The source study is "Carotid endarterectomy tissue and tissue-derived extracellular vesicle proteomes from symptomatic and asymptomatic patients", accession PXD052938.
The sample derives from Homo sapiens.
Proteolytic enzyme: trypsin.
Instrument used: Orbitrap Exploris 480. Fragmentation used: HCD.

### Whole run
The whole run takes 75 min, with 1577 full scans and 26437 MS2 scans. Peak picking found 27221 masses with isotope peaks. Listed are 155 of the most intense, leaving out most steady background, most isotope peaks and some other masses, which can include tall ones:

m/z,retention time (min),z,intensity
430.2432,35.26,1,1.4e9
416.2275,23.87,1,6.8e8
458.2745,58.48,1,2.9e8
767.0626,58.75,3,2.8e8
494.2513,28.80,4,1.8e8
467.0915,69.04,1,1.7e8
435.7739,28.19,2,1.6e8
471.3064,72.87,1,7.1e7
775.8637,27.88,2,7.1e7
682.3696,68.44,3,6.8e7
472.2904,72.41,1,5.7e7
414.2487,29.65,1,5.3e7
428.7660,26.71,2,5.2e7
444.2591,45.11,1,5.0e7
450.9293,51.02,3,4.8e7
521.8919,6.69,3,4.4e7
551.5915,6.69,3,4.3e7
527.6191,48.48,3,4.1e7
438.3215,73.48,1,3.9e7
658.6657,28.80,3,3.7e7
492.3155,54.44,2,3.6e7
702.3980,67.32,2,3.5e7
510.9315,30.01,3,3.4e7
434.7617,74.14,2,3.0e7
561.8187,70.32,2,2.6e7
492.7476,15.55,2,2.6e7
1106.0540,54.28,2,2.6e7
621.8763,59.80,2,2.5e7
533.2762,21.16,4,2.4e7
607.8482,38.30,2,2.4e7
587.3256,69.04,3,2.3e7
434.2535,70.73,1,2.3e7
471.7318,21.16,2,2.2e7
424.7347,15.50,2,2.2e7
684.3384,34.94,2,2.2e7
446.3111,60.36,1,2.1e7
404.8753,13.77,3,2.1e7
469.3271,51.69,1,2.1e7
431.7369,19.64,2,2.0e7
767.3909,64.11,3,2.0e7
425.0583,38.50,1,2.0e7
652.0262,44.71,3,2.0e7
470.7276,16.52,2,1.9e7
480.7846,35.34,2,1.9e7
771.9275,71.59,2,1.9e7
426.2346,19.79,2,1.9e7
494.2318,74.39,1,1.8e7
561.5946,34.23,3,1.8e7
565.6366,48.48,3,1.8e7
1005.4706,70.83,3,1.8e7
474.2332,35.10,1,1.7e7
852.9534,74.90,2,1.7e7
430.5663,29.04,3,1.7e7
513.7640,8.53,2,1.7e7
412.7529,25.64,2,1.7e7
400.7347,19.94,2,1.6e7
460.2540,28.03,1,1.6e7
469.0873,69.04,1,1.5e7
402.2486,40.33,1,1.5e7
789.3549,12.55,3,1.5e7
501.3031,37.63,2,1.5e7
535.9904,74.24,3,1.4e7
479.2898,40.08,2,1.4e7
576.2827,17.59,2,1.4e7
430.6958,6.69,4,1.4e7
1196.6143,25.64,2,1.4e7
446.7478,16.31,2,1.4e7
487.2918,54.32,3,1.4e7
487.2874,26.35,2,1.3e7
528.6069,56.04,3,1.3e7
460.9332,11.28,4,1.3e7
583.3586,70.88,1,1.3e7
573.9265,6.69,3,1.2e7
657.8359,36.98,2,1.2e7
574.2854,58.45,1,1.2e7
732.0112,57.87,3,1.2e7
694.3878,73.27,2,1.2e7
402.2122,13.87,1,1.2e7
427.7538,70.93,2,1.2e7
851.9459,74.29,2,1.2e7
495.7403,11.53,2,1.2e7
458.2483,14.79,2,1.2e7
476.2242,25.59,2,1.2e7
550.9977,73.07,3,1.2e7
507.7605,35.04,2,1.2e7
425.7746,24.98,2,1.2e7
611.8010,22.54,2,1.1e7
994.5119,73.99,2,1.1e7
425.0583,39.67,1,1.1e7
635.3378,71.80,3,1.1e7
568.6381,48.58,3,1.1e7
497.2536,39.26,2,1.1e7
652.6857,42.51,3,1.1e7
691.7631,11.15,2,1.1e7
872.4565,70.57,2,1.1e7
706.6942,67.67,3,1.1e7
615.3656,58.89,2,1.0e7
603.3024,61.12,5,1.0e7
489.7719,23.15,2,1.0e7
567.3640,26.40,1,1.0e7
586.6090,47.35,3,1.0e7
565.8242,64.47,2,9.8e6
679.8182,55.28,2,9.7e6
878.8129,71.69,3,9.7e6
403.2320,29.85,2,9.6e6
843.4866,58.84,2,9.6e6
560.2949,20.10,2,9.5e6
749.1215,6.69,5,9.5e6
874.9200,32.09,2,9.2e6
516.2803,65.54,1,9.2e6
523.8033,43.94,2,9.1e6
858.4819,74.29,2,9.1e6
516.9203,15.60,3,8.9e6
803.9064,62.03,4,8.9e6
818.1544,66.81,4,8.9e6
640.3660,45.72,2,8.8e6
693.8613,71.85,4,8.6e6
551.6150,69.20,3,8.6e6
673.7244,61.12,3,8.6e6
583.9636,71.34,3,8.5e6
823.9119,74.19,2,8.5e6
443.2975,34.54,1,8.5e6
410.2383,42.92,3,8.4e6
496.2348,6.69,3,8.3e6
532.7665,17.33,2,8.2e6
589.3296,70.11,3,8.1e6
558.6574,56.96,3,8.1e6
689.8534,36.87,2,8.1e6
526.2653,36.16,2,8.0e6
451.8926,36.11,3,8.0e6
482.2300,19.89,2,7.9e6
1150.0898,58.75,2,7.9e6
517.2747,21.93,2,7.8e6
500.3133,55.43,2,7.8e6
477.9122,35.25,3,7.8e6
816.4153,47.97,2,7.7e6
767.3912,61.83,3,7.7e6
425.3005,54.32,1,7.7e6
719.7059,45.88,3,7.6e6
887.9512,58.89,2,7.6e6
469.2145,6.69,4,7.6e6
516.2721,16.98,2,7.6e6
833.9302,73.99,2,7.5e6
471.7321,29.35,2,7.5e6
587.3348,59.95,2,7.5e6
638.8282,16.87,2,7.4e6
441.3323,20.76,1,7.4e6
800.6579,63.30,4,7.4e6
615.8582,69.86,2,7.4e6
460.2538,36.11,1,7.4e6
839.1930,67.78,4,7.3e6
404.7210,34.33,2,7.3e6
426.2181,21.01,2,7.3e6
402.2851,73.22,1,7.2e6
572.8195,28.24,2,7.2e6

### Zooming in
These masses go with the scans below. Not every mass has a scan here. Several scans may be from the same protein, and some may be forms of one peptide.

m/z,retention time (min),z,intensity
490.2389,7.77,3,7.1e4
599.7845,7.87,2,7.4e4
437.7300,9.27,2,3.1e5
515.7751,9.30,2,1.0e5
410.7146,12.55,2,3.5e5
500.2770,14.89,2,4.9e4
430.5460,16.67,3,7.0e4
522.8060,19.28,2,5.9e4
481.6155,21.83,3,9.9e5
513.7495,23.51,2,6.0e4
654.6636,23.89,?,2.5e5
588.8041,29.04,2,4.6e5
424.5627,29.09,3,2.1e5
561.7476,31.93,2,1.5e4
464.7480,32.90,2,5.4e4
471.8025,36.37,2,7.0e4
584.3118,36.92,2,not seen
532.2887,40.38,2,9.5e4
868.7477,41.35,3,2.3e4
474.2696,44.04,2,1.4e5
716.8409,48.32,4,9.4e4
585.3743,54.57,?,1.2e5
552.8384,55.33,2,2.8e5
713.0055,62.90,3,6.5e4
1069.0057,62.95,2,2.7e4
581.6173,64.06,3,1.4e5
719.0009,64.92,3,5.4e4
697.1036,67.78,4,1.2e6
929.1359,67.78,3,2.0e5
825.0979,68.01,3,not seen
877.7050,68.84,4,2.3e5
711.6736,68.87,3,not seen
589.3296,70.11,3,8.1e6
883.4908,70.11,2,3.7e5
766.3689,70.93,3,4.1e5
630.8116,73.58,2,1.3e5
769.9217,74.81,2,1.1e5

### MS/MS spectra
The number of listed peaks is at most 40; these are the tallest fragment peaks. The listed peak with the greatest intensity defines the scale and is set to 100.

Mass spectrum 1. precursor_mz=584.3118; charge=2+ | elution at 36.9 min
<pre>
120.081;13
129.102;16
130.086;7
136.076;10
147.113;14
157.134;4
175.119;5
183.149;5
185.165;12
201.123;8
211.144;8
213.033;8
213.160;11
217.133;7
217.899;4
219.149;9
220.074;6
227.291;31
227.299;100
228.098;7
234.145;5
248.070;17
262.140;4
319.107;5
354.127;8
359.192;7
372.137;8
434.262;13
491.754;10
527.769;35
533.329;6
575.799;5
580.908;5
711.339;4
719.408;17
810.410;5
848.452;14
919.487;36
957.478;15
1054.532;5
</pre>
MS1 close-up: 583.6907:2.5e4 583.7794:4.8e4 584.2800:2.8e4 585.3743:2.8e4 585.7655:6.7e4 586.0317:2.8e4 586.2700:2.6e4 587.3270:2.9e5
Assigned peaks: 147.11 = y1; 262.14 = y2; 359.19 = y3; 711.34 = y6; 810.41 = y7; 957.48 = y8; 1054.53 = y9; 527.77 = y9++; 211.14 = b2; 129.10 = y1-H2O; 130.09 = y1-NH3; 183.15 = a2; 575.80 = precursor-NH3++; 120.08 = F immonium
Proposed peptide: LPFVNTHPDK
Estimated probability: 0.99
Alternative assignments: none
From: Integrin beta-2 (ITGB2, P05107)

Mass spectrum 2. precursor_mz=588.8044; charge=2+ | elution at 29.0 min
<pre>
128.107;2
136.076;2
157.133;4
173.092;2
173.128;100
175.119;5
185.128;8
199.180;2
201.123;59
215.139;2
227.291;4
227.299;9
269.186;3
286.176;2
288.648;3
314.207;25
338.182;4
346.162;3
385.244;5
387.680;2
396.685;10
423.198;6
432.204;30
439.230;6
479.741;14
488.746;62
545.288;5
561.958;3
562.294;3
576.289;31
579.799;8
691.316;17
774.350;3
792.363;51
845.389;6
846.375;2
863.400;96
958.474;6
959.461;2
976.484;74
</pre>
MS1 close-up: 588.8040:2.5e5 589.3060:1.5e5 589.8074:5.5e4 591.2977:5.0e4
Assigned peaks: 175.12 = y1; 338.18 = y2; 439.23 = y3; 576.29 = y4; 691.32 = y5; 346.16 = y5++; 792.36 = y6; 396.69 = y6++; 863.40 = y7; 432.20 = y7++; 976.48 = y8; 488.75 = y8++; 545.29 = y9++; 201.12 = b2; 314.21 = b3; 385.24 = b4; 774.35 = y6-H2O; 387.68 = y6-H2O++; 845.39 = y7-H2O; 846.38 = y7-NH3; 423.20 = y7-H2O++; 958.47 = y8-H2O; 959.46 = y8-NH3; 479.74 = y8-H2O++; 173.13 = a2; 579.80 = precursor-H2O++; 157.13 = int IA-CO; 173.09 = int AT; 185.13 = int IA; 286.18 = int IAT; 136.08 = Y immonium
Proposed peptide: SIIATDHTYR
Estimated probability: 0.99
Alternative assignments: none
From: Collagen alpha-1(VI) chain (COL6A1, P12109)

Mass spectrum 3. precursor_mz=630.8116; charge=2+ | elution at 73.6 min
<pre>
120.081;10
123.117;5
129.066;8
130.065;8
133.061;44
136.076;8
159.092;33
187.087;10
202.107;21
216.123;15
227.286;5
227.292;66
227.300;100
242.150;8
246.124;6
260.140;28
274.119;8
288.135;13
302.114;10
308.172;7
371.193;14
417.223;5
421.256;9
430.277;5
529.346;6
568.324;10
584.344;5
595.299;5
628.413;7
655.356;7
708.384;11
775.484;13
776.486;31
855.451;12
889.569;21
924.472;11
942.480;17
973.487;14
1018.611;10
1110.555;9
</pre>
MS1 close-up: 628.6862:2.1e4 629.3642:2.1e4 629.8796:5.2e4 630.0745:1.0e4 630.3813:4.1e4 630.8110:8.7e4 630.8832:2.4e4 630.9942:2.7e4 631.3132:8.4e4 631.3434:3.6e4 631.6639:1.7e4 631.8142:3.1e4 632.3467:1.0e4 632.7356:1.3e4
Assigned peaks: 133.06 = y1; 973.49 = y8; 288.14 = b2; 595.30 = b5; 708.38 = b6; 855.45 = b7; 942.48 = b8; 302.11 = y2-NH3; 924.47 = b8-H2O; 1110.56 = b9-H2O; 260.14 = a2; 308.17 = int GLH; 421.26 = int GLHL; 120.08 = F immonium; 159.09 = W immonium
Proposed peptide: TWGLHLFSWN
Estimated probability: 0.99
Alternative assignments: none
From: Lactadherin (MFGE8, Q08431)

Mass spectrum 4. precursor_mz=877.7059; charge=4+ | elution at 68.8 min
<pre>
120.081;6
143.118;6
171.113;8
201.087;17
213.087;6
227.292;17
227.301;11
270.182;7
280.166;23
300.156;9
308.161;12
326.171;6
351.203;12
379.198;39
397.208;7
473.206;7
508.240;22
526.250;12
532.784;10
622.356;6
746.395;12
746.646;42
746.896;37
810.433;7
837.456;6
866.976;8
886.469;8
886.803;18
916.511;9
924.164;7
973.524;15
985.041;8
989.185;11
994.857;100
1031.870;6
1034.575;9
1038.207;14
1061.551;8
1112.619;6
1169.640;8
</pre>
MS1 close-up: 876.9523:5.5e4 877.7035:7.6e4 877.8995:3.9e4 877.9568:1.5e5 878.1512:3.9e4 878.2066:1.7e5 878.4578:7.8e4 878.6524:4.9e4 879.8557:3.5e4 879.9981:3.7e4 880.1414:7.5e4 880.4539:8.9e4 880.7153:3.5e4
Assigned peaks: 532.78 = y9++; 810.43 = y14++; 866.98 = y15++; 916.51 = y16++; 985.04 = y17++; 1034.58 = y18++; 1112.62 = y20++; 1169.64 = y21++; 837.46 = y23+++; 886.47 = y24+++; 924.16 = y25+++; 994.86 = y27+++; 1061.55 = y29+++; 326.17 = b3; 397.21 = b4; 526.25 = b5; 308.16 = b3-H2O; 379.20 = b4-H2O; 508.24 = b5-H2O; 143.12 = int VA-CO; 171.11 = int VA; 201.09 = int AE; 213.09 = int PD; 300.16 = int VAE; 473.21 = int PDIM[Oxidation]; 886.80 = y24+++ isotope
Proposed peptide: EPVAEPDIM[Oxidation]ATNGVVHVITNVLQPPANRPQER
Estimated probability: 0.90
Alternative assignments: none
From: Transforming growth factor-beta-induced protein ig-h3 (TGFBI, Q15582)

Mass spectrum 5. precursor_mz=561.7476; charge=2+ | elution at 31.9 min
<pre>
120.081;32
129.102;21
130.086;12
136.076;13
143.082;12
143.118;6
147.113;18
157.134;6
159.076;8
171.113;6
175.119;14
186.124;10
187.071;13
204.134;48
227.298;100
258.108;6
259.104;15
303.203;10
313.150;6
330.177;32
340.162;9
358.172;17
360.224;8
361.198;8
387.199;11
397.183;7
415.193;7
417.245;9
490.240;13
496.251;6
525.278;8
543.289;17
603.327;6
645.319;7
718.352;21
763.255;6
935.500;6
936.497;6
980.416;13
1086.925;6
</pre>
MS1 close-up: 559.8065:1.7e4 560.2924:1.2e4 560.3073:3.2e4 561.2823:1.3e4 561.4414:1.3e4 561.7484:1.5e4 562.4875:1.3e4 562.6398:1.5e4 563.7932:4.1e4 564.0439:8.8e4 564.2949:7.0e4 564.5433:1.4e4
Assigned peaks: 175.12 = y1; 361.20 = y2; 490.24 = y3; 603.33 = y4; 718.35 = y5; 980.42 = y7; 143.08 = b2; 258.11 = b3
Proposed peptide: AADM[Oxidation]DLEWR
Estimated probability: 0.99
Alternative assignments: none
From: Plexin-A1 (PLXNA1, Q9UIW2) (or a close relative)

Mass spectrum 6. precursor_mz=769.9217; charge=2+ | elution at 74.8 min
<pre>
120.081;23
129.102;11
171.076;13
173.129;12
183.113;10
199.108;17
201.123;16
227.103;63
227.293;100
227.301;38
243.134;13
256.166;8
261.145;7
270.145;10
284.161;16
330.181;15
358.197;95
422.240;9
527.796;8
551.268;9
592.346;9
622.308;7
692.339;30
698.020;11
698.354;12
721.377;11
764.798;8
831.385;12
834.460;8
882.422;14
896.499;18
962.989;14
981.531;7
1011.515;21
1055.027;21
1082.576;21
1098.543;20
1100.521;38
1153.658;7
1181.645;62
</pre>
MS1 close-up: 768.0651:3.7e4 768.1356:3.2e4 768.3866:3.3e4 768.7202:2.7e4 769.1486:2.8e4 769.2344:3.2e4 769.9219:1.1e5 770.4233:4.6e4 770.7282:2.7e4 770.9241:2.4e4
Assigned peaks: 261.15 = y2; 358.20 = y3; 201.12 = b2; 896.50 = b8; 1082.58 = b9; 1181.65 = b10; 243.13 = y2-H2O; 183.11 = b2-H2O; 330.18 = b3-H2O; 173.13 = a2; 1153.66 = a10; 120.08 = F immonium
Proposed peptide: VTFLGLQHWVPEL
Estimated probability: 0.90
Alternative assignments: none
From: Lactadherin (MFGE8, Q08431)

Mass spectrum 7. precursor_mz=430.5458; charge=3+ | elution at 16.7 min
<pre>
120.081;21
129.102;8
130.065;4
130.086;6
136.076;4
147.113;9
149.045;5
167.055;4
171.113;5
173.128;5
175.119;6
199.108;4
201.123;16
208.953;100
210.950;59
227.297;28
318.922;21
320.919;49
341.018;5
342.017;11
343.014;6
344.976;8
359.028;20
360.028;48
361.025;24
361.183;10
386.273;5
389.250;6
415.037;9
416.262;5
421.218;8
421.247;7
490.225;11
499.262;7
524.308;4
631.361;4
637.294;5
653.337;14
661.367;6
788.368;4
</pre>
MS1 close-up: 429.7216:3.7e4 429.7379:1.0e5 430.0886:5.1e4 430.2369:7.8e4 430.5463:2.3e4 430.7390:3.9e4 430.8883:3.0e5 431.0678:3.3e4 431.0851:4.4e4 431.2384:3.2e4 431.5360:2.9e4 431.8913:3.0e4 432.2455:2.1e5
Assigned peaks: 175.12 = y1; 361.18 = y3; 490.23 = y4; 637.29 = y5; 171.11 = b2; 499.26 = b5; 653.34 = b7; 120.08 = F immonium
Proposed peptide: GLRGDPGFEGER
Estimated probability: 0.90
Alternative assignments: none
From: Collagen alpha-1(VI) chain (COL6A1, P12109)

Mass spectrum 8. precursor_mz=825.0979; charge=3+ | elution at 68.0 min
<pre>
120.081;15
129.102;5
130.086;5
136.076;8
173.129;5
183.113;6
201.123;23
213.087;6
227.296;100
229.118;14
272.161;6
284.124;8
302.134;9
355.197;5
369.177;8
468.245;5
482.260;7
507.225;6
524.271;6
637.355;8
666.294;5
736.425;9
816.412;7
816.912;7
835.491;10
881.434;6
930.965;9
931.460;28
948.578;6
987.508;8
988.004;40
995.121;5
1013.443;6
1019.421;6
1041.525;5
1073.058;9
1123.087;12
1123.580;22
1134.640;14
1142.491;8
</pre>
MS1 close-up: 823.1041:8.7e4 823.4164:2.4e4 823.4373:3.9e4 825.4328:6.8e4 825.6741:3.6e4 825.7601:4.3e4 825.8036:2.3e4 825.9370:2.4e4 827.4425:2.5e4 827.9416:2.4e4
Assigned peaks: 468.25 = y4; 930.97 = y17++; 987.51 = y18++; 1123.09 = y21++; 229.12 = b2; 129.10 = y1-H2O; 130.09 = y1-NH3; 369.18 = b4-H2O; 482.26 = b5-H2O; 201.12 = a2; 272.16 = int TGI; 120.08 = F immonium; 136.08 = Y immonium; 1123.58 = y21++ isotope
Proposed peptide: EVTGIITQGARN[Deamidated]FGSVQFVASYK
Estimated probability: 0.40
Alternative assignments: EVTGIITQGARNFGSVQ[Deamidated]FVASYK 0.10
Localization is not certain.
From: Lactadherin (MFGE8, Q08431), if the peptide is right

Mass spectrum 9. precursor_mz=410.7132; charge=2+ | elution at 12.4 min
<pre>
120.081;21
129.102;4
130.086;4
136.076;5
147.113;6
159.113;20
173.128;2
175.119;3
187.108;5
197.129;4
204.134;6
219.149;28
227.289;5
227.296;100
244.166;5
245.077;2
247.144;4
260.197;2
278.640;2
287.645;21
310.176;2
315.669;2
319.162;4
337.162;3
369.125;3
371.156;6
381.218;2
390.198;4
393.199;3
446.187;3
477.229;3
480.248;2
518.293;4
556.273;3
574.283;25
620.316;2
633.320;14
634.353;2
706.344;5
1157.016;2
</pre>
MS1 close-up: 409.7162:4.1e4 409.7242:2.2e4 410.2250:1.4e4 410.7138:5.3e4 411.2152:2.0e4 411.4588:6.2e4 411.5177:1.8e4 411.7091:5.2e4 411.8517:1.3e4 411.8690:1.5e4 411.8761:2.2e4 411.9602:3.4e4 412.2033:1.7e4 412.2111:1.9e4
Assigned peaks: 147.11 = y1; 204.13 = y2; 319.16 = y3; 390.20 = y4; 477.23 = y5; 574.28 = y6; 287.65 = y6++; 247.14 = b2; 129.10 = y1-H2O; 130.09 = y1-NH3; 187.11 = y2-NH3; 556.27 = y6-H2O; 278.64 = y6-H2O++; 219.15 = a2; 371.16 = int PSAD; 120.08 = F immonium
Proposed peptide: FVPSADGK
Estimated probability: 0.99
Alternative assignments: none
From: Fibrillin-1 (FBN1, P35555)

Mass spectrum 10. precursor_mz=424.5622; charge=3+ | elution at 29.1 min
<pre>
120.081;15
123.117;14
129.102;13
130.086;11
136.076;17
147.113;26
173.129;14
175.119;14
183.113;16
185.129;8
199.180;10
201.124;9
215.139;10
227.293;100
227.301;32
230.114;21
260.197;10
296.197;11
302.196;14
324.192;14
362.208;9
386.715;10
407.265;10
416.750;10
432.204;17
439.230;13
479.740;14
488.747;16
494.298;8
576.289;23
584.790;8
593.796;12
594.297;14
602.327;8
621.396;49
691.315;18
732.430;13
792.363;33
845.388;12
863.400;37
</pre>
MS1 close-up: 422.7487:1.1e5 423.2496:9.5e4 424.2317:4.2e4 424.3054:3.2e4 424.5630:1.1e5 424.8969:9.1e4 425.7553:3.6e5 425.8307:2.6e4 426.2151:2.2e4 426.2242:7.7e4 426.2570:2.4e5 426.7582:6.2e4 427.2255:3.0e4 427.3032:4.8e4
Against scan 2, this peptide measures about 95.07 Da heavier. Shared peaks include that scan's y1, y3, y4, y5, y6, y7, y7++ and y8++. Shifted by that mass: scan 2's b2 to 296.20 (b3 here).
Assigned peaks: 175.12 = y1; 439.23 = y3; 576.29 = y4; 691.32 = y5; 792.36 = y6; 863.40 = y7; 432.20 = y7++; 488.75 = y8++; 183.11 = b2; 296.20 = b3; 845.39 = y7-H2O; 479.74 = y8-H2O++; 136.08 = Y immonium
Proposed peptide: LS[Dehydrated]IIATDHTYR
Estimated probability: 0.70
Alternative assignments: none
From: Collagen alpha-1(VI) chain (COL6A1, P12109), if the peptide is right

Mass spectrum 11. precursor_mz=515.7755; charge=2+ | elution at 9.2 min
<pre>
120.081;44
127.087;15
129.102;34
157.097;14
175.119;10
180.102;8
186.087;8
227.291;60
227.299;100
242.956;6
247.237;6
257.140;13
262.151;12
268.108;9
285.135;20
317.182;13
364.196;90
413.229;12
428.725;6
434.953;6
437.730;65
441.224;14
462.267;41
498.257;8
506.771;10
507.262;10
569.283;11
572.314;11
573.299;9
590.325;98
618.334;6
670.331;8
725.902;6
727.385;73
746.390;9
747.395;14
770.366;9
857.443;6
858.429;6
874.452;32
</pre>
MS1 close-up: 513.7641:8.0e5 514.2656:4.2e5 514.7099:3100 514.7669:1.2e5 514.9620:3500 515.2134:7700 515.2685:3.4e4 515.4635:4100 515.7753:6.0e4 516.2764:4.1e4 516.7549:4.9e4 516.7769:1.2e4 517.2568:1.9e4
Assigned peaks: 175.12 = y1; 262.15 = y2; 462.27 = y4; 590.33 = y5; 727.39 = y6; 364.20 = y6++; 874.45 = y7; 437.73 = y7++; 157.10 = b2; 441.22 = b4; 569.28 = b5; 670.33 = b6; 572.31 = y5-H2O; 573.30 = y5-NH3; 129.10 = a2; 413.23 = a4; 506.77 = precursor-H2O++; 507.26 = precursor-NH3++; 257.14 = int FH-CO; 285.14 = int FH; 120.08 = F immonium
Proposed peptide: GVFHQTVSR
Estimated probability: 0.99
Alternative assignments: none
From: Collagen alpha-1(VI) chain (COL6A1, P12109)

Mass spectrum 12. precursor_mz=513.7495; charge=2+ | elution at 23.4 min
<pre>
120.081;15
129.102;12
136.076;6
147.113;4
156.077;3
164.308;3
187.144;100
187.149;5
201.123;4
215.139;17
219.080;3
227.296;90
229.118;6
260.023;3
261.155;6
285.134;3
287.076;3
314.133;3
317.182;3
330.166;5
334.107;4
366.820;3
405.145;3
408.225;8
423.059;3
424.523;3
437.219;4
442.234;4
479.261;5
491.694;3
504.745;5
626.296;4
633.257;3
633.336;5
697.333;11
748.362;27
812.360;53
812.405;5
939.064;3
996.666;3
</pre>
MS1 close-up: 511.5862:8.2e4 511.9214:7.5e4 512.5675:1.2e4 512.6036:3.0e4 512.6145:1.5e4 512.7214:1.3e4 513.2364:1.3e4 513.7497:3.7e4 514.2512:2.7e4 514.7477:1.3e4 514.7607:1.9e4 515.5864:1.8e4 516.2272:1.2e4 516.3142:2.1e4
Assigned peaks: 147.11 = y1; 261.16 = y2; 408.23 = y3; 479.26 = y4; 626.30 = y5; 697.33 = y6; 812.36 = y7; 215.14 = b2; 330.17 = b3; 129.10 = y1-H2O; 633.34 = y6-CH4SO; 748.36 = y7-CH4SO; 187.14 = a2; 504.75 = precursor-H2O++; 201.12 = int LD-CO; 219.08 = int AM[Oxidation]; 229.12 = int LD; 334.11 = int DAM[Oxidation]; 405.15 = int DAM[Oxidation]A; 120.08 = F immonium
Proposed peptide: TLDAM[Oxidation]AFNK
Estimated probability: 0.99
Alternative assignments: none
From: Beta-hexosaminidase subunit beta (HEXB, P07686)

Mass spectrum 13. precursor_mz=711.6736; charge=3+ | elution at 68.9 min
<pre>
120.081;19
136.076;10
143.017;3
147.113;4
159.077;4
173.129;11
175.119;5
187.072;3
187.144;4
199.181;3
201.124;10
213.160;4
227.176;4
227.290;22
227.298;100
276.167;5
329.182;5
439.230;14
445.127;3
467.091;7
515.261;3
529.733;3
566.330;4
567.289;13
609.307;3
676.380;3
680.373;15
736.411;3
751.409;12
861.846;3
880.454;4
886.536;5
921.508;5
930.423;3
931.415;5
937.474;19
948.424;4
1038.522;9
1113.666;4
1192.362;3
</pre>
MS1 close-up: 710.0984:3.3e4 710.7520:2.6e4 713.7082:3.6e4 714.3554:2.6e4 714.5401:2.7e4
Assigned peaks: 175.12 = y1; 276.17 = y2; 439.23 = y3; 567.29 = y4; 680.37 = y5; 751.41 = y6; 880.45 = y7; 937.47 = y8; 1038.52 = y9; 201.12 = b2; 329.18 = b3; 515.26 = b4; 948.42 = b9; 930.42 = b9-H2O; 173.13 = a2; 159.08 = int GT; 187.07 = int GE; 120.08 = F immonium; 136.08 = Y immonium
Proposed peptide: SLQWM[Oxidation]AGGTFTGEALQYTR
Estimated probability: 0.99
Alternative assignments: none
From: Collagen alpha-1(VI) chain (COL6A1, P12109)

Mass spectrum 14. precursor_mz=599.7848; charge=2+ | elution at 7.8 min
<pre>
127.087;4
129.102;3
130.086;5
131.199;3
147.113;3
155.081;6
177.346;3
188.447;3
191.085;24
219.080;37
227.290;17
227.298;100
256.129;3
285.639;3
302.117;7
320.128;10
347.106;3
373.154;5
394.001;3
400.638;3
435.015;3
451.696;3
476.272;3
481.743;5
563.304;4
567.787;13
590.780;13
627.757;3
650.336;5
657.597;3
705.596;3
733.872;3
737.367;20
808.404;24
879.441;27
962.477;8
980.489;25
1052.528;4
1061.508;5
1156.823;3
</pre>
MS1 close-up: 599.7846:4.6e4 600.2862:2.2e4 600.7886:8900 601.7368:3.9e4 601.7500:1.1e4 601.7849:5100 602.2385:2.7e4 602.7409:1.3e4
Assigned peaks: 147.11 = y1; 476.27 = y4; 563.30 = y5; 650.34 = y6; 737.37 = y7; 808.40 = y8; 879.44 = y9; 980.49 = y10; 219.08 = b2; 320.13 = b3; 129.10 = y1-H2O; 130.09 = y1-NH3; 962.48 = y10-H2O; 481.74 = y10-H2O++; 155.08 = b2-CH4SO; 256.13 = b3-CH4SO; 302.12 = b3-H2O; 373.15 = b4-H2O; 191.09 = a2; 567.79 = precursor-CH4SO++; 590.78 = precursor-H2O++
Proposed peptide: M[Oxidation]ATAASSSSLEK
Estimated probability: 0.99
Alternative assignments: none
From: Actin, cytoplasmic 1 (ACTB, P60709) (or a close relative)

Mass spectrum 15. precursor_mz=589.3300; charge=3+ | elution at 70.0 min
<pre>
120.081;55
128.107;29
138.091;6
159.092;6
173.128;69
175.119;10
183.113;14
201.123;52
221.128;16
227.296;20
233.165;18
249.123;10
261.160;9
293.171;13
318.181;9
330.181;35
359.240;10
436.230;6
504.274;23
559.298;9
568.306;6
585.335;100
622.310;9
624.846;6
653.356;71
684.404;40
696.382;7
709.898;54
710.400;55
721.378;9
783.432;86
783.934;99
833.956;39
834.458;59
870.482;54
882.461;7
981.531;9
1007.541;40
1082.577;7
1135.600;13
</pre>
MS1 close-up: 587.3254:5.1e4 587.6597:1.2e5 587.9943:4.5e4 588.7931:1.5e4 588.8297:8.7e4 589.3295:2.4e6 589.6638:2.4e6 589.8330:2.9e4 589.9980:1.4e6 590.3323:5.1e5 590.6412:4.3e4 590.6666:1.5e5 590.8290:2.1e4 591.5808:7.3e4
Relative to scan 6, this peptide measures about 227.14 Da heavier. The peaks in common include scan 6's b2 and b9. Moved by the same mass: scan 6's y3 to 585.34 (y5 here).
Assigned peaks: 175.12 = y1; 359.24 = y3; 585.34 = y5; 293.17 = y5++; 684.40 = y6; 870.48 = y7; 1007.54 = y8; 504.27 = y8++; 1135.60 = y9; 568.31 = y9++; 624.85 = y10++; 653.36 = y11++; 709.90 = y12++; 783.43 = y13++; 833.96 = y14++; 201.12 = b2; 1082.58 = b9; 559.30 = y9-H2O++; 183.11 = b2-H2O; 330.18 = b3-H2O; 173.13 = a2; 221.13 = int TF-CO; 233.17 = int FL-CO; 249.12 = int TF; 261.16 = int FL; 318.18 = int FLG; 436.23 = int GLQH; 120.08 = F immonium; 159.09 = W immonium; 710.40 = y12++ isotope; 783.93 = y13++ isotope; 834.46 = y14++ isotope
Proposed peptide: VTFLGLQHWVPELAR
Estimated probability: 0.99
Alternative assignments: none
From: Lactadherin (MFGE8, Q08431)

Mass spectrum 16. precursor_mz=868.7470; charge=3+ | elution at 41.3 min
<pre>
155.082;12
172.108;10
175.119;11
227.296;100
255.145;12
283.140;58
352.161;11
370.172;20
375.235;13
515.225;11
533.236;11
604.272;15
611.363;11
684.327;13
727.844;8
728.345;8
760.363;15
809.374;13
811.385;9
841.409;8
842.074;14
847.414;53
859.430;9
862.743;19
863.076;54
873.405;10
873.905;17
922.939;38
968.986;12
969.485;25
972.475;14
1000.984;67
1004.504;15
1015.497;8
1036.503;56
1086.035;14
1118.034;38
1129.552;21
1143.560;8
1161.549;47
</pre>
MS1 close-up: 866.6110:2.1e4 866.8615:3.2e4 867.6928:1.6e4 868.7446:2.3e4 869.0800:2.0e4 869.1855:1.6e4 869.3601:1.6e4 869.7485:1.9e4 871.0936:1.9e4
Assigned peaks: 175.12 = y1; 375.24 = y3; 611.36 = y5; 1015.50 = y8; 1143.56 = y9; 684.33 = y11++; 727.84 = y12++; 809.37 = y13++; 873.41 = y14++; 922.94 = y15++; 972.48 = y16++; 1000.98 = y17++; 1036.50 = y18++; 1118.03 = y19++; 1161.55 = y20++; 155.08 = b2; 283.14 = b3; 370.17 = b4; 533.24 = b5; 604.27 = b6; 760.36 = b8; 859.43 = b9; 841.41 = y14-CH4SO++; 968.99 = y17-CH4SO++; 1004.50 = y18-CH4SO++; 1086.04 = y19-CH4SO++; 1129.55 = y20-CH4SO++; 352.16 = b4-H2O; 515.23 = b5-H2O; 969.49 = b10-H2O; 255.15 = a3; 847.41 = precursor-CH4SO+++; 862.74 = precursor-H2O+++; 863.08 = precursor-NH3+++; 728.35 = y12++ isotope; 873.91 = y14++ isotope
Proposed peptide: PGQSYAGVVQYSHSQM[Oxidation]QEHVSLR
Estimated probability: 0.99
Alternative assignments: none
From: Collagen alpha-1(VI) chain (COL6A1, P12109)

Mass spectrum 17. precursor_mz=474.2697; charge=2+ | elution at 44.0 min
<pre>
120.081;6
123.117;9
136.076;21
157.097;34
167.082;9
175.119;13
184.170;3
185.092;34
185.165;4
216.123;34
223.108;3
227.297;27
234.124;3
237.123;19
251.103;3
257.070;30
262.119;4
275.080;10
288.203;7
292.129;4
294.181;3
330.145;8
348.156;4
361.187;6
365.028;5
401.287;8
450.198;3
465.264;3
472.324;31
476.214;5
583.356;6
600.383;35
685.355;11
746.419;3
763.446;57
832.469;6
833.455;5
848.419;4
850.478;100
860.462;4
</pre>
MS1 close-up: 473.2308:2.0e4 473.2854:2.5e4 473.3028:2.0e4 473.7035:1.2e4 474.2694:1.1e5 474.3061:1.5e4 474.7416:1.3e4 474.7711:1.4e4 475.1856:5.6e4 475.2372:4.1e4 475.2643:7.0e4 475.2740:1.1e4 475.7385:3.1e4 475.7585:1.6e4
Assigned peaks: 175.12 = y1; 288.20 = y2; 401.29 = y3; 472.32 = y4; 600.38 = y5; 763.45 = y6; 850.48 = y7; 185.09 = b2; 348.16 = b3; 476.21 = b4; 583.36 = y5-NH3; 746.42 = y6-NH3; 832.47 = y7-H2O; 833.46 = y7-NH3; 167.08 = b2-H2O; 330.15 = b3-H2O; 157.10 = a2; 465.26 = precursor-H2O++; 223.11 = int SY-CO; 251.10 = int SY; 292.13 = int YQ; 450.20 = int SYQA; 136.08 = Y immonium
Proposed peptide: PSYQALLR
Estimated probability: 0.99
Alternative assignments: none
From: Collagen alpha-1(VI) chain (COL6A1, P12109)

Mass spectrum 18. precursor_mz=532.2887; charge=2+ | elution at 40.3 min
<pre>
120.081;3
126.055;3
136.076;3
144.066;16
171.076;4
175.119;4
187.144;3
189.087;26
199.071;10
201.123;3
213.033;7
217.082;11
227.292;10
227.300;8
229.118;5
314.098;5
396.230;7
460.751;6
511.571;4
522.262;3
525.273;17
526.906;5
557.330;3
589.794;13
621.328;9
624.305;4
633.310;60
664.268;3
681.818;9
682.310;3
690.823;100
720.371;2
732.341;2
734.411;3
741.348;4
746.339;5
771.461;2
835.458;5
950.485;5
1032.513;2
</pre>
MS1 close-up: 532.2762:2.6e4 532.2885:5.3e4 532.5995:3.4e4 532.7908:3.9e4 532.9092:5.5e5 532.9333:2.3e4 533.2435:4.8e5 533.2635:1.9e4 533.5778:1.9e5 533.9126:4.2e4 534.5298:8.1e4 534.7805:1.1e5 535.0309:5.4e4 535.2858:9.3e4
Assigned peaks: 522.26 = y4; 621.33 = y5; 734.41 = y6; 835.46 = y7; 950.49 = y8; 229.12 = b2; 557.33 = y5-CH4SO; 771.46 = y7-CH4SO; 201.12 = a2
Proposed peptide: IDTIVDM[Oxidation]IK
Estimated probability: 0.90
Alternative assignments: none
From: Collagen alpha-1(VI) chain (COL6A1, P12109)

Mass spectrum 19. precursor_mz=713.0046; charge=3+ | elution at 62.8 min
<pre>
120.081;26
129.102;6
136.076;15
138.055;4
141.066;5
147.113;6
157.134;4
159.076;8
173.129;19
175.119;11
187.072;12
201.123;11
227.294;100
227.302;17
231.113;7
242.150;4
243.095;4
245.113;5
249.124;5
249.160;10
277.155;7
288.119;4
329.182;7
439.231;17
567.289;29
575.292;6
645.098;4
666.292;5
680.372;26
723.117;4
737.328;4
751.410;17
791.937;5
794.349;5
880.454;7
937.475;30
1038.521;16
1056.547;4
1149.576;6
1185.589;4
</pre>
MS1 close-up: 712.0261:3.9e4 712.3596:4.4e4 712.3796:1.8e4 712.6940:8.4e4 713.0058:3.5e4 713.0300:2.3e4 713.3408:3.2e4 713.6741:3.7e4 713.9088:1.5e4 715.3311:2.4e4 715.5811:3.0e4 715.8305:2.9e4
Compared with scan 13, the neutral mass is about 3.99 Da heavier. The peaks in common include that scan's y1, y3, y4, y5, y6, y7, y8 and y9.
Assigned peaks: 175.12 = y1; 439.23 = y3; 567.29 = y4; 680.37 = y5; 751.41 = y6; 880.45 = y7; 937.48 = y8; 1038.52 = y9; 1185.59 = y10; 201.12 = b2; 329.18 = b3; 666.29 = b5; 737.33 = b6; 794.35 = b7; 173.13 = a2; 141.07 = int GT-H2O; 159.08 = int GT; 187.07 = int GE; 231.11 = int TF-H2O; 242.15 = int LQ; 249.12 = int TF; 288.12 = int TGE; 120.08 = F immonium; 136.08 = Y immonium
Proposed peptide: SLQW[Trp->Kynurenin]M[Oxidation]AGGTFTGEALQYTR
Estimated probability: 0.90
Alternative assignments: none
From: Collagen alpha-1(VI) chain (COL6A1, P12109)

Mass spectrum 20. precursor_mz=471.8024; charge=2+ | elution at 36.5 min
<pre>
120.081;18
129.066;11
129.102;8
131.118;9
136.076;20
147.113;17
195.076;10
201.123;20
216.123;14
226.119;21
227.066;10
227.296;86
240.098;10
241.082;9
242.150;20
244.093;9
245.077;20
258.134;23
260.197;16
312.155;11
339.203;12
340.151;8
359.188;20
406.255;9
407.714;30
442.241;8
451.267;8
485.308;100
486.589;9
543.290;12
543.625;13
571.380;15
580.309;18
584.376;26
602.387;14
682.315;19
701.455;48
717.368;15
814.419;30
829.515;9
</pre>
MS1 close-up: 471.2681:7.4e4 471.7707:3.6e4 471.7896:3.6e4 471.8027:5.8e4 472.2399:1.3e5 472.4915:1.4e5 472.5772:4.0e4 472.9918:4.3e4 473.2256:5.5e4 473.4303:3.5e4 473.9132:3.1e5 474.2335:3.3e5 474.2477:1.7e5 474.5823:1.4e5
Assigned peaks: 147.11 = y1; 260.20 = y2; 602.39 = y6; 701.46 = y7; 829.52 = y8; 242.15 = b2; 129.10 = y1-H2O; 485.31 = y5-H2O; 584.38 = y6-H2O; 406.26 = y8-H2O++
Proposed peptide: IQVVSVGIK
Estimated probability: 0.99
Alternative assignments: none
From: Collagen alpha-1(VI) chain (COL6A1, P12109)

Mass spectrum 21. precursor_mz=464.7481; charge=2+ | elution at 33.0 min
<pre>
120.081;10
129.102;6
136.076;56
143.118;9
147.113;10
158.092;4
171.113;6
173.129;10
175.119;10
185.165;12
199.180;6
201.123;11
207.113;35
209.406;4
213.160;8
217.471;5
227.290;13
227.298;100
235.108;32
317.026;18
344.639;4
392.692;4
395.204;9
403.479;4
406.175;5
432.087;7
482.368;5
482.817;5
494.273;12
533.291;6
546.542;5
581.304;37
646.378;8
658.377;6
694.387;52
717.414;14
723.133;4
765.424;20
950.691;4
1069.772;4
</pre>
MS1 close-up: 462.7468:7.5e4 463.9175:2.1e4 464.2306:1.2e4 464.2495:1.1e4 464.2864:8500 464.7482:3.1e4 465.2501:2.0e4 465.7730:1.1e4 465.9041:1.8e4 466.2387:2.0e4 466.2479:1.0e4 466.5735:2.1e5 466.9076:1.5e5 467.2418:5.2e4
Assigned peaks: 175.12 = y1; 395.20 = y3; 494.27 = y4; 581.30 = y5; 694.39 = y6; 765.42 = y7; 235.11 = b2; 158.09 = y1-NH3; 207.11 = a2; 173.13 = int LS-CO; 201.12 = int LS; 136.08 = Y immonium
Proposed peptide: YALSVGYR
Estimated probability: 0.99
Alternative assignments: none
From: Aldo-keto reductase family 1 member A1 (AKR1A1, P14550)

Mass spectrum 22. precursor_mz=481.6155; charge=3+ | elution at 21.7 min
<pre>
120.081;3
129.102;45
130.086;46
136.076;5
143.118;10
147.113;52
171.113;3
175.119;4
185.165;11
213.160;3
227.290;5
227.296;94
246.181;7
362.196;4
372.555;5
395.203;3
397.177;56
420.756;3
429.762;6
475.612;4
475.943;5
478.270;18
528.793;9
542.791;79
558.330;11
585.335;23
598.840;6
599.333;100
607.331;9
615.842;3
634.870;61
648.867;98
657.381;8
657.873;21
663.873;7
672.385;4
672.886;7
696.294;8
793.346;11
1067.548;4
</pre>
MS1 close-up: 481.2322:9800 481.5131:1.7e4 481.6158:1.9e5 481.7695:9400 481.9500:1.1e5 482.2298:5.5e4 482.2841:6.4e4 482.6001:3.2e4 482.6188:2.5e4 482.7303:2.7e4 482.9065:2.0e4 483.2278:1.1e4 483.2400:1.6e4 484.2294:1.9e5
Assigned peaks: 147.11 = y1; 246.18 = y2; 558.33 = y9++; 372.56 = y9+++; 615.84 = y10++; 672.39 = y11++; 213.16 = b2; 420.76 = b7++; 478.27 = b8++; 542.79 = b9++; 599.33 = b10++; 648.87 = b11++; 129.10 = y1-H2O; 130.09 = y1-NH3; 607.33 = y10-NH3++; 663.87 = y11-NH3++; 1067.55 = b9-NH3; 185.17 = a2; 475.61 = precursor-H2O+++; 475.94 = precursor-NH3+++
Proposed peptide: VIDRLSRDELVK
Estimated probability: 0.99
Alternative assignments: none
From: Collagen alpha-1(VI) chain (COL6A1, P12109)

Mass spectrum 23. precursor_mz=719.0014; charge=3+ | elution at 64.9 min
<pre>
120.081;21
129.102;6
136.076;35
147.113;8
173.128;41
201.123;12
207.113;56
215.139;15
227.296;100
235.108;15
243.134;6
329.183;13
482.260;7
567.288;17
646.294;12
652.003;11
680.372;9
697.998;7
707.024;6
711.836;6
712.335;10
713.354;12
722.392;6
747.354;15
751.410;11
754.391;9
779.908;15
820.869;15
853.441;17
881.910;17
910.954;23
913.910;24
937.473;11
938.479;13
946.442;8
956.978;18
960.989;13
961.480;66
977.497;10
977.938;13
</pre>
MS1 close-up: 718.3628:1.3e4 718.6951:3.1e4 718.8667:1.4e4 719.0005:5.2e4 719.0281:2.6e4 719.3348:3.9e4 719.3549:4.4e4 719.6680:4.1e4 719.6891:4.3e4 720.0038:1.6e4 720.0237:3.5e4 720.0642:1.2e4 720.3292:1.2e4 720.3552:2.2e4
Assigned peaks: 567.29 = y4; 680.37 = y5; 751.41 = y6; 711.84 = y13++; 747.35 = y14++; 820.87 = y15++; 913.91 = y16++; 977.94 = y17++; 201.12 = b2; 329.18 = b3; 646.29 = y11-NH3++; 881.91 = y16-CH4SO++; 173.13 = a2; 120.08 = F immonium; 136.08 = Y immonium; 712.34 = y13++ isotope
Proposed peptide: SLQWM[Oxidation]AGGTFTGEALQYTR, carrying a sodium ion in place of a proton (+21.982 Da) at an undetermined site
Estimated probability: 0.40
Alternative assignments: none
From: Collagen alpha-1(VI) chain (COL6A1, P12109), if the peptide is right

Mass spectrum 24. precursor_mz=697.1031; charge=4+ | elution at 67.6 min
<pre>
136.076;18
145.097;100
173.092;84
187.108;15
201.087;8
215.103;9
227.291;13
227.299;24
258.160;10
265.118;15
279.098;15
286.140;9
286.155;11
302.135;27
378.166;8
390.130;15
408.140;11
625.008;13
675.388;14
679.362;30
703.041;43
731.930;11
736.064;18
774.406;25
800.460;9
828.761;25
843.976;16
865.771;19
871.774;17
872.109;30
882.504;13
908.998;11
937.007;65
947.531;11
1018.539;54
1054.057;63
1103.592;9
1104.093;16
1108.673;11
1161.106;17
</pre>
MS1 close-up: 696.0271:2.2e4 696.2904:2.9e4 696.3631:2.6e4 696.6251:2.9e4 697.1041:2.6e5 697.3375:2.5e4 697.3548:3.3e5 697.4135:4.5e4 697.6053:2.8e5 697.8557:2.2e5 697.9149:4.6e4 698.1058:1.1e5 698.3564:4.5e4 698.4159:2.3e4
Assigned peaks: 947.53 = y8; 675.39 = y11++; 731.93 = y12++; 800.46 = y13++; 843.98 = y14++; 937.01 = y16++; 625.01 = y16+++; 1018.54 = y17++; 679.36 = y17+++; 1054.06 = y18++; 703.04 = y18+++; 1103.59 = y19++; 736.06 = y19+++; 1161.11 = y20++; 774.41 = y20+++; 828.76 = y21+++; 871.77 = y22+++; 173.09 = b2; 302.14 = b3; 145.10 = a2; 187.11 = int DV-CO; 201.09 = int AE; 215.10 = int DV; 279.10 = int YD; 286.14 = int DVA; 378.17 = int YDV; 390.13 = int EYD-H2O; 408.14 = int EYD; 136.08 = Y immonium; 872.11 = y22+++ isotope; 1104.09 = y19++ isotope
Proposed peptide: TAEYDVAYGESHLFRVPSYQALLR
Estimated probability: 0.99
Alternative assignments: none
From: Collagen alpha-1(VI) chain (COL6A1, P12109)

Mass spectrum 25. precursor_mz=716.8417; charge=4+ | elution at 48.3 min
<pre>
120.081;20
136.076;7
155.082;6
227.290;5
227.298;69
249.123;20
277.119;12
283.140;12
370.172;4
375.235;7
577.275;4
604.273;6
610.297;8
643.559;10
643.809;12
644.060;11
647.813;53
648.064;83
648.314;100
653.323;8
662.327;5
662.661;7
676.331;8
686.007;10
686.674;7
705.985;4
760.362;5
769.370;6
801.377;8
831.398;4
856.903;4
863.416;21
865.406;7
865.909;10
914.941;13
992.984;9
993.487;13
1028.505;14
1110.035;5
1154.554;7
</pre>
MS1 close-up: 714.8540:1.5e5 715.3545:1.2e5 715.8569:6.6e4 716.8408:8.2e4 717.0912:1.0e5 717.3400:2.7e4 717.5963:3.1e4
Assigned peaks: 375.24 = y3; 676.33 = y11++; 801.38 = y13++; 865.41 = y14++; 577.28 = y14+++; 914.94 = y15++; 610.30 = y15+++; 992.98 = y17++; 662.33 = y17+++; 1028.51 = y18++; 686.01 = y18+++; 1110.04 = y19++; 769.37 = y20+++; 863.42 = y23+++; 647.81 = y23++++; 277.12 = b2; 249.12 = a2; 283.14 = int PGQ; 370.17 = int PGQS; 604.27 = int PGQSYA; 120.08 = F immonium; 136.08 = Y immonium; 648.06 = y23++++ isotope; 648.31 = y23++++ 2nd isotope; 662.66 = y17+++ isotope; 865.91 = y14++ isotope; 993.49 = y17++ isotope
Proposed peptide: FEPGQSYAGVVQYSHSQMQEHVSLR
Estimated probability: 0.90
Alternative assignments: none
From: Collagen alpha-1(VI) chain (COL6A1, P12109)

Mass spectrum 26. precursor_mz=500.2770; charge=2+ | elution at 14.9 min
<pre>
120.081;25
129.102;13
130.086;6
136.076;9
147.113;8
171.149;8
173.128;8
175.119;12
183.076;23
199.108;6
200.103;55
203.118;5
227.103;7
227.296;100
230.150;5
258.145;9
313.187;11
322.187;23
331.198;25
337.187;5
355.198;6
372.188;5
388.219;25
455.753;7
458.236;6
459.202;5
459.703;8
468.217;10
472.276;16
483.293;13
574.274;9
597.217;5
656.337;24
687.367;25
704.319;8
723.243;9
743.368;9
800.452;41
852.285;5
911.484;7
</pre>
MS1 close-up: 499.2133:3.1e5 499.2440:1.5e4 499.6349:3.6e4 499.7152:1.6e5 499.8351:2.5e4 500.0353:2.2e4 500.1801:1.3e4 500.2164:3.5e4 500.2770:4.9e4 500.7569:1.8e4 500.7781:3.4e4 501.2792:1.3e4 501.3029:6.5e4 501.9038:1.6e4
Assigned peaks: 147.11 = y1; 472.28 = y4; 687.37 = y6; 800.45 = y7; 200.10 = b2; 313.19 = b3; 129.10 = y1-H2O; 130.09 = y1-NH3; 911.48 = y8-NH3; 455.75 = y8-H2O++; 183.08 = b2-NH3
Proposed peptide: AQLTNPEVK
Estimated probability: 0.99
Alternative assignments: none
From: Plexin-A1 (PLXNA1, Q9UIW2)

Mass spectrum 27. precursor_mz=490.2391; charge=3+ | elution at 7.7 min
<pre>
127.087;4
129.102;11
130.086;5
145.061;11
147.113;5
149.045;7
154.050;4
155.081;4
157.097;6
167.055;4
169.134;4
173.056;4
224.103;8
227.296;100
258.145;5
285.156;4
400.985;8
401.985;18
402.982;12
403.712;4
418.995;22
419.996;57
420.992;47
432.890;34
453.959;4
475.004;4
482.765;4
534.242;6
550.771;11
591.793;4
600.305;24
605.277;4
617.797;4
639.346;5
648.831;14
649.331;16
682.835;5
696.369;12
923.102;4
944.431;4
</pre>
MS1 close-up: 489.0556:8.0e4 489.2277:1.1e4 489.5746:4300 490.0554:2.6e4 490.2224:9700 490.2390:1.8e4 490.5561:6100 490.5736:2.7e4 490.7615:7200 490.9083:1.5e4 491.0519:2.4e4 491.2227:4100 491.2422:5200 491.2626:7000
Assigned peaks: 147.11 = y1; 534.24 = y4; 605.28 = y5; 944.43 = y8; 550.77 = y9++; 600.31 = y10++; 648.83 = y11++; 432.89 = y11+++; 173.06 = b2; 129.10 = y1-H2O; 130.09 = y1-NH3; 258.15 = y2-H2O; 591.79 = y10-NH3++; 145.06 = a2; 649.33 = y11++ isotope
Proposed peptide: DGPVRPQNAEEEK
Estimated probability: 0.99
Alternative assignments: none
From: Zinc transporter SLC39A7 (SLC39A7, Q92504)

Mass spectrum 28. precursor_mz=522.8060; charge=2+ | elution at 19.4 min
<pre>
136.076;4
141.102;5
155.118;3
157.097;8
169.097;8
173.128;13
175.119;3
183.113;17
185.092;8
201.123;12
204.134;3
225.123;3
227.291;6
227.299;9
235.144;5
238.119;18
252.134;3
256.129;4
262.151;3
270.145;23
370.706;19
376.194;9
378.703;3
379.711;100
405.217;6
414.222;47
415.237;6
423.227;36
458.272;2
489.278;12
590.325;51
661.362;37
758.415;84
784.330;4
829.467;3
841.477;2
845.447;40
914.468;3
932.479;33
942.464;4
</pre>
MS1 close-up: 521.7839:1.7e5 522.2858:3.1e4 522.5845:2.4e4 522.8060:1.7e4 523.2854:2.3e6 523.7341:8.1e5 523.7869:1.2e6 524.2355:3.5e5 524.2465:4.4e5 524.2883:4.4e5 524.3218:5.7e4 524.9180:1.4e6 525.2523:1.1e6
Assigned peaks: 175.12 = y1; 489.28 = y4; 201.12 = b2; 415.24 = y3-NH3; 183.11 = b2-H2O; 173.13 = a2
Proposed peptide: SLLELGEKR
Estimated probability: 0.25
Alternative assignments: ERLRQVSR as its M+1 isotope 0.10
More than one sequence is compatible with the scan.
From: Spectrin alpha chain, non-erythrocytic 1 (SPTAN1, Q13813), if the peptide is right

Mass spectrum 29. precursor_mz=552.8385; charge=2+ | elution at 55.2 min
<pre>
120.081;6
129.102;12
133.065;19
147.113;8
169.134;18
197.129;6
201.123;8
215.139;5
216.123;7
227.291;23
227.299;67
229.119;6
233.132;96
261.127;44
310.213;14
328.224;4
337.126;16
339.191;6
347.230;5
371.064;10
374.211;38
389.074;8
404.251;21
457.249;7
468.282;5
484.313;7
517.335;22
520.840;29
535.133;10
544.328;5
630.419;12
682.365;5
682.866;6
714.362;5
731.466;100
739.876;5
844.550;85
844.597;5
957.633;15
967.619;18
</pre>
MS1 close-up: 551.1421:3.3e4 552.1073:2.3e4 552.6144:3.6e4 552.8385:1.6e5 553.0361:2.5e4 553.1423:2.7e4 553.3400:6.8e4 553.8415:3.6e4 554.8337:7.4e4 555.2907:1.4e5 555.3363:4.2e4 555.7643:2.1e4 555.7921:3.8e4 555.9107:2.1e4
Assigned peaks: 147.11 = y1; 347.23 = y3; 404.25 = y4; 517.34 = y5; 630.42 = y6; 731.47 = y7; 844.55 = y8; 957.63 = y9; 261.13 = b2; 374.21 = b3; 129.10 = y1-H2O; 197.13 = b2-CH4SO; 310.21 = b3-CH4SO; 457.25 = b4-H2O; 233.13 = a2; 520.84 = precursor-CH4SO++; 544.33 = precursor-NH3++; 201.12 = int TV; 215.14 = int IT; 328.22 = int LIT
Proposed peptide: M[Oxidation]LITILGTVK
Estimated probability: 0.99
Alternative assignments: none
From: Galectin-3 (LGALS3, P17931)

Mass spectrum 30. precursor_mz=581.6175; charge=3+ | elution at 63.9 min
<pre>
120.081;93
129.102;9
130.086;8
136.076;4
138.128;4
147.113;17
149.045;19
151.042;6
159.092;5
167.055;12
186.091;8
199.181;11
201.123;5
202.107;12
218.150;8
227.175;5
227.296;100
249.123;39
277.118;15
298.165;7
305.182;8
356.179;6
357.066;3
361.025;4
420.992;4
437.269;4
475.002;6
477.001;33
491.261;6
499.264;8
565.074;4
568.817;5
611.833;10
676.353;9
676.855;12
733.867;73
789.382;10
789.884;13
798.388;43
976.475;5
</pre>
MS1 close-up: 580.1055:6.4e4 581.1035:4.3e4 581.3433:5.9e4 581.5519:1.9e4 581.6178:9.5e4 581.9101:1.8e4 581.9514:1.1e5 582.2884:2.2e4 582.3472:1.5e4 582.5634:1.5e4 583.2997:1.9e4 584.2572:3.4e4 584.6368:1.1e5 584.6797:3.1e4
Assigned peaks: 147.11 = y1; 218.15 = y2; 305.18 = y3; 491.26 = y4; 437.27 = y7++; 611.83 = y10++; 676.35 = y11++; 733.87 = y12++; 798.39 = y13++; 277.12 = b2; 129.10 = y1-H2O; 130.09 = y1-NH3; 201.12 = y2-NH3; 789.38 = y13-H2O++; 249.12 = a2; 199.18 = int LL-CO; 227.18 = int LL; 120.08 = F immonium; 159.09 = W immonium; 676.86 = y11++ isotope; 789.88 = y13-H2O++ isotope
Proposed peptide: FEDESFDRLLWSAK
Estimated probability: 0.99
Alternative assignments: none
From: MAM domain-containing protein 2 (MAMDC2, Q7Z304)

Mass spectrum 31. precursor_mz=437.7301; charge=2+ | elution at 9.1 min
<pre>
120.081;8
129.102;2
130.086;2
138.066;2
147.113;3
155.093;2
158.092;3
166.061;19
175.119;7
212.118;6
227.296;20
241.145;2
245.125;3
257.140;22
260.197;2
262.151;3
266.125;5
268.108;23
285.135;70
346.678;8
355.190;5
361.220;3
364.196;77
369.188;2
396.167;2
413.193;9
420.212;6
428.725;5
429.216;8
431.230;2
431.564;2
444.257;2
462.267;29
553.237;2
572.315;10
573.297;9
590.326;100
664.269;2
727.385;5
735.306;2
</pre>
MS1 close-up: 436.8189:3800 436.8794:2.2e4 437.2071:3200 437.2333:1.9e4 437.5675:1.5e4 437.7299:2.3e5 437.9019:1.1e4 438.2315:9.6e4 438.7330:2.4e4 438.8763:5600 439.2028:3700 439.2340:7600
Compared with scan 11, this peptide measures about 156.09 Da lighter. The two peak together, so the shorter may have broken off the longer in the ion source. Shared peaks include that scan's y1, y2, y4, y5, y6 and y6++. Shifted by that mass: scan 11's b4 to 285.14 (b2 here), b5 to 413.19 (b3 here).
Assigned peaks: 175.12 = y1; 262.15 = y2; 361.22 = y3; 462.27 = y4; 590.33 = y5; 727.39 = y6; 364.20 = y6++; 285.14 = b2; 413.19 = b3; 158.09 = y1-NH3; 245.13 = y2-NH3; 444.26 = y4-H2O; 572.32 = y5-H2O; 573.30 = y5-NH3; 355.19 = y6-H2O++; 396.17 = b3-NH3; 257.14 = a2; 428.73 = precursor-H2O++; 429.22 = precursor-NH3++; 266.13 = int HQ; 120.08 = F immonium
Proposed peptide: FHQTVSR
Estimated probability: 0.99
Alternative assignments: none
From: Collagen alpha-1(VI) chain (COL6A1, P12109)

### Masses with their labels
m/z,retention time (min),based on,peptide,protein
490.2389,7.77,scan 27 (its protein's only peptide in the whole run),DGPVRPQNAEEEK,SLC39A7 (rests on one peptide)
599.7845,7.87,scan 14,M[Oxidation]ATAASSSSLEK,ACTB (or a close relative)
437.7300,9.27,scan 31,FHQTVSR,COL6A1
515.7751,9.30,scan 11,GVFHQTVSR,COL6A1
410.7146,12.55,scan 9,FVPSADGK,FBN1
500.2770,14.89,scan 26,AQLTNPEVK,PLXNA1
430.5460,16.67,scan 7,GLRGDPGFEGER,COL6A1
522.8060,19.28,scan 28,SLLELGEKR (only a guess),"SPTAN1, if the peptide is right"
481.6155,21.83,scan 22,VIDRLSRDELVK,COL6A1
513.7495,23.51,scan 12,TLDAM[Oxidation]AFNK,HEXB
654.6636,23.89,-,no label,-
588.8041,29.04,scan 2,SIIATDHTYR,COL6A1
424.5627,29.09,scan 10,LS[Dehydrated]IIATDHTYR (uncertain),"COL6A1, if the peptide is right"
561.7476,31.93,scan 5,AADM[Oxidation]DLEWR,PLXNA1 (or a close relative)
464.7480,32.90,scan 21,YALSVGYR,AKR1A1
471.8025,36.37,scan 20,IQVVSVGIK,COL6A1
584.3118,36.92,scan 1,LPFVNTHPDK,ITGB2
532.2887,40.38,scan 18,IDTIVDM[Oxidation]IK,COL6A1
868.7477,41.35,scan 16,PGQSYAGVVQYSHSQM[Oxidation]QEHVSLR,COL6A1
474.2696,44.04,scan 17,PSYQALLR,COL6A1
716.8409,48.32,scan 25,FEPGQSYAGVVQYSHSQMQEHVSLR,COL6A1
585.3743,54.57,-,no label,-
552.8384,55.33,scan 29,M[Oxidation]LITILGTVK,LGALS3
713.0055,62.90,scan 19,SLQW[Trp->Kynurenin]M[Oxidation]AGGTFTGEALQYTR,COL6A1
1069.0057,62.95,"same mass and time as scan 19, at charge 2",SLQW[Trp->Kynurenin]M[Oxidation]AGGTFTGEALQYTR,COL6A1
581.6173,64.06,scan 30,FEDESFDRLLWSAK,MAMDC2
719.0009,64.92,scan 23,SLQWM[Oxidation]AGGTFTGEALQYTR with a sodium ion in place of a proton (+21.982 Da) (unlocalised) (only a guess),"COL6A1, if the peptide is right"
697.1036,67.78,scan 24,TAEYDVAYGESHLFRVPSYQALLR,COL6A1
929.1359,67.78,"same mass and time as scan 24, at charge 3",TAEYDVAYGESHLFRVPSYQALLR,COL6A1
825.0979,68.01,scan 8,EVTGIITQGARN[Deamidated]FGSVQFVASYK (only a guess),"MFGE8, if the peptide is right"
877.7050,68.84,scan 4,EPVAEPDIM[Oxidation]ATNGVVHVITNVLQPPANRPQER,TGFBI
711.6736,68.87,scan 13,SLQWM[Oxidation]AGGTFTGEALQYTR,COL6A1
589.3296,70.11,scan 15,VTFLGLQHWVPELAR,MFGE8
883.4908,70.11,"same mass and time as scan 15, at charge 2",VTFLGLQHWVPELAR,MFGE8
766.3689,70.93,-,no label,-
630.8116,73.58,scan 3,TWGLHLFSWN,MFGE8
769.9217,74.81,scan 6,VTFLGLQHWVPEL,MFGE8

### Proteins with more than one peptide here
- Scans 2, 7, 11, 13, 16, 17, 18, 19, 20, 22, 24, 25 and 31: 12 peptides of Collagen alpha-1(VI) chain (COL6A1, P12109). These scans cover residues 201-210, 232-240, 260-271, 641-677, 693-711, 749-757 and 991-1023 of its 1028 residues. Scans 10 and 23 may belong here too.
- Scans 3, 6 and 15: 3 peptides of Lactadherin (MFGE8, Q08431). These scans cover residues 93-107 and 254-263 of its 387 residues. Scan 8 may belong here too.
- Scans 5 and 26: 2 peptides of Plexin-A1 (PLXNA1, Q9UIW2). These scans cover residues 1033-1041 and 1551-1559 of its 1896 residues. 1 of the peptides could also come from a close relative.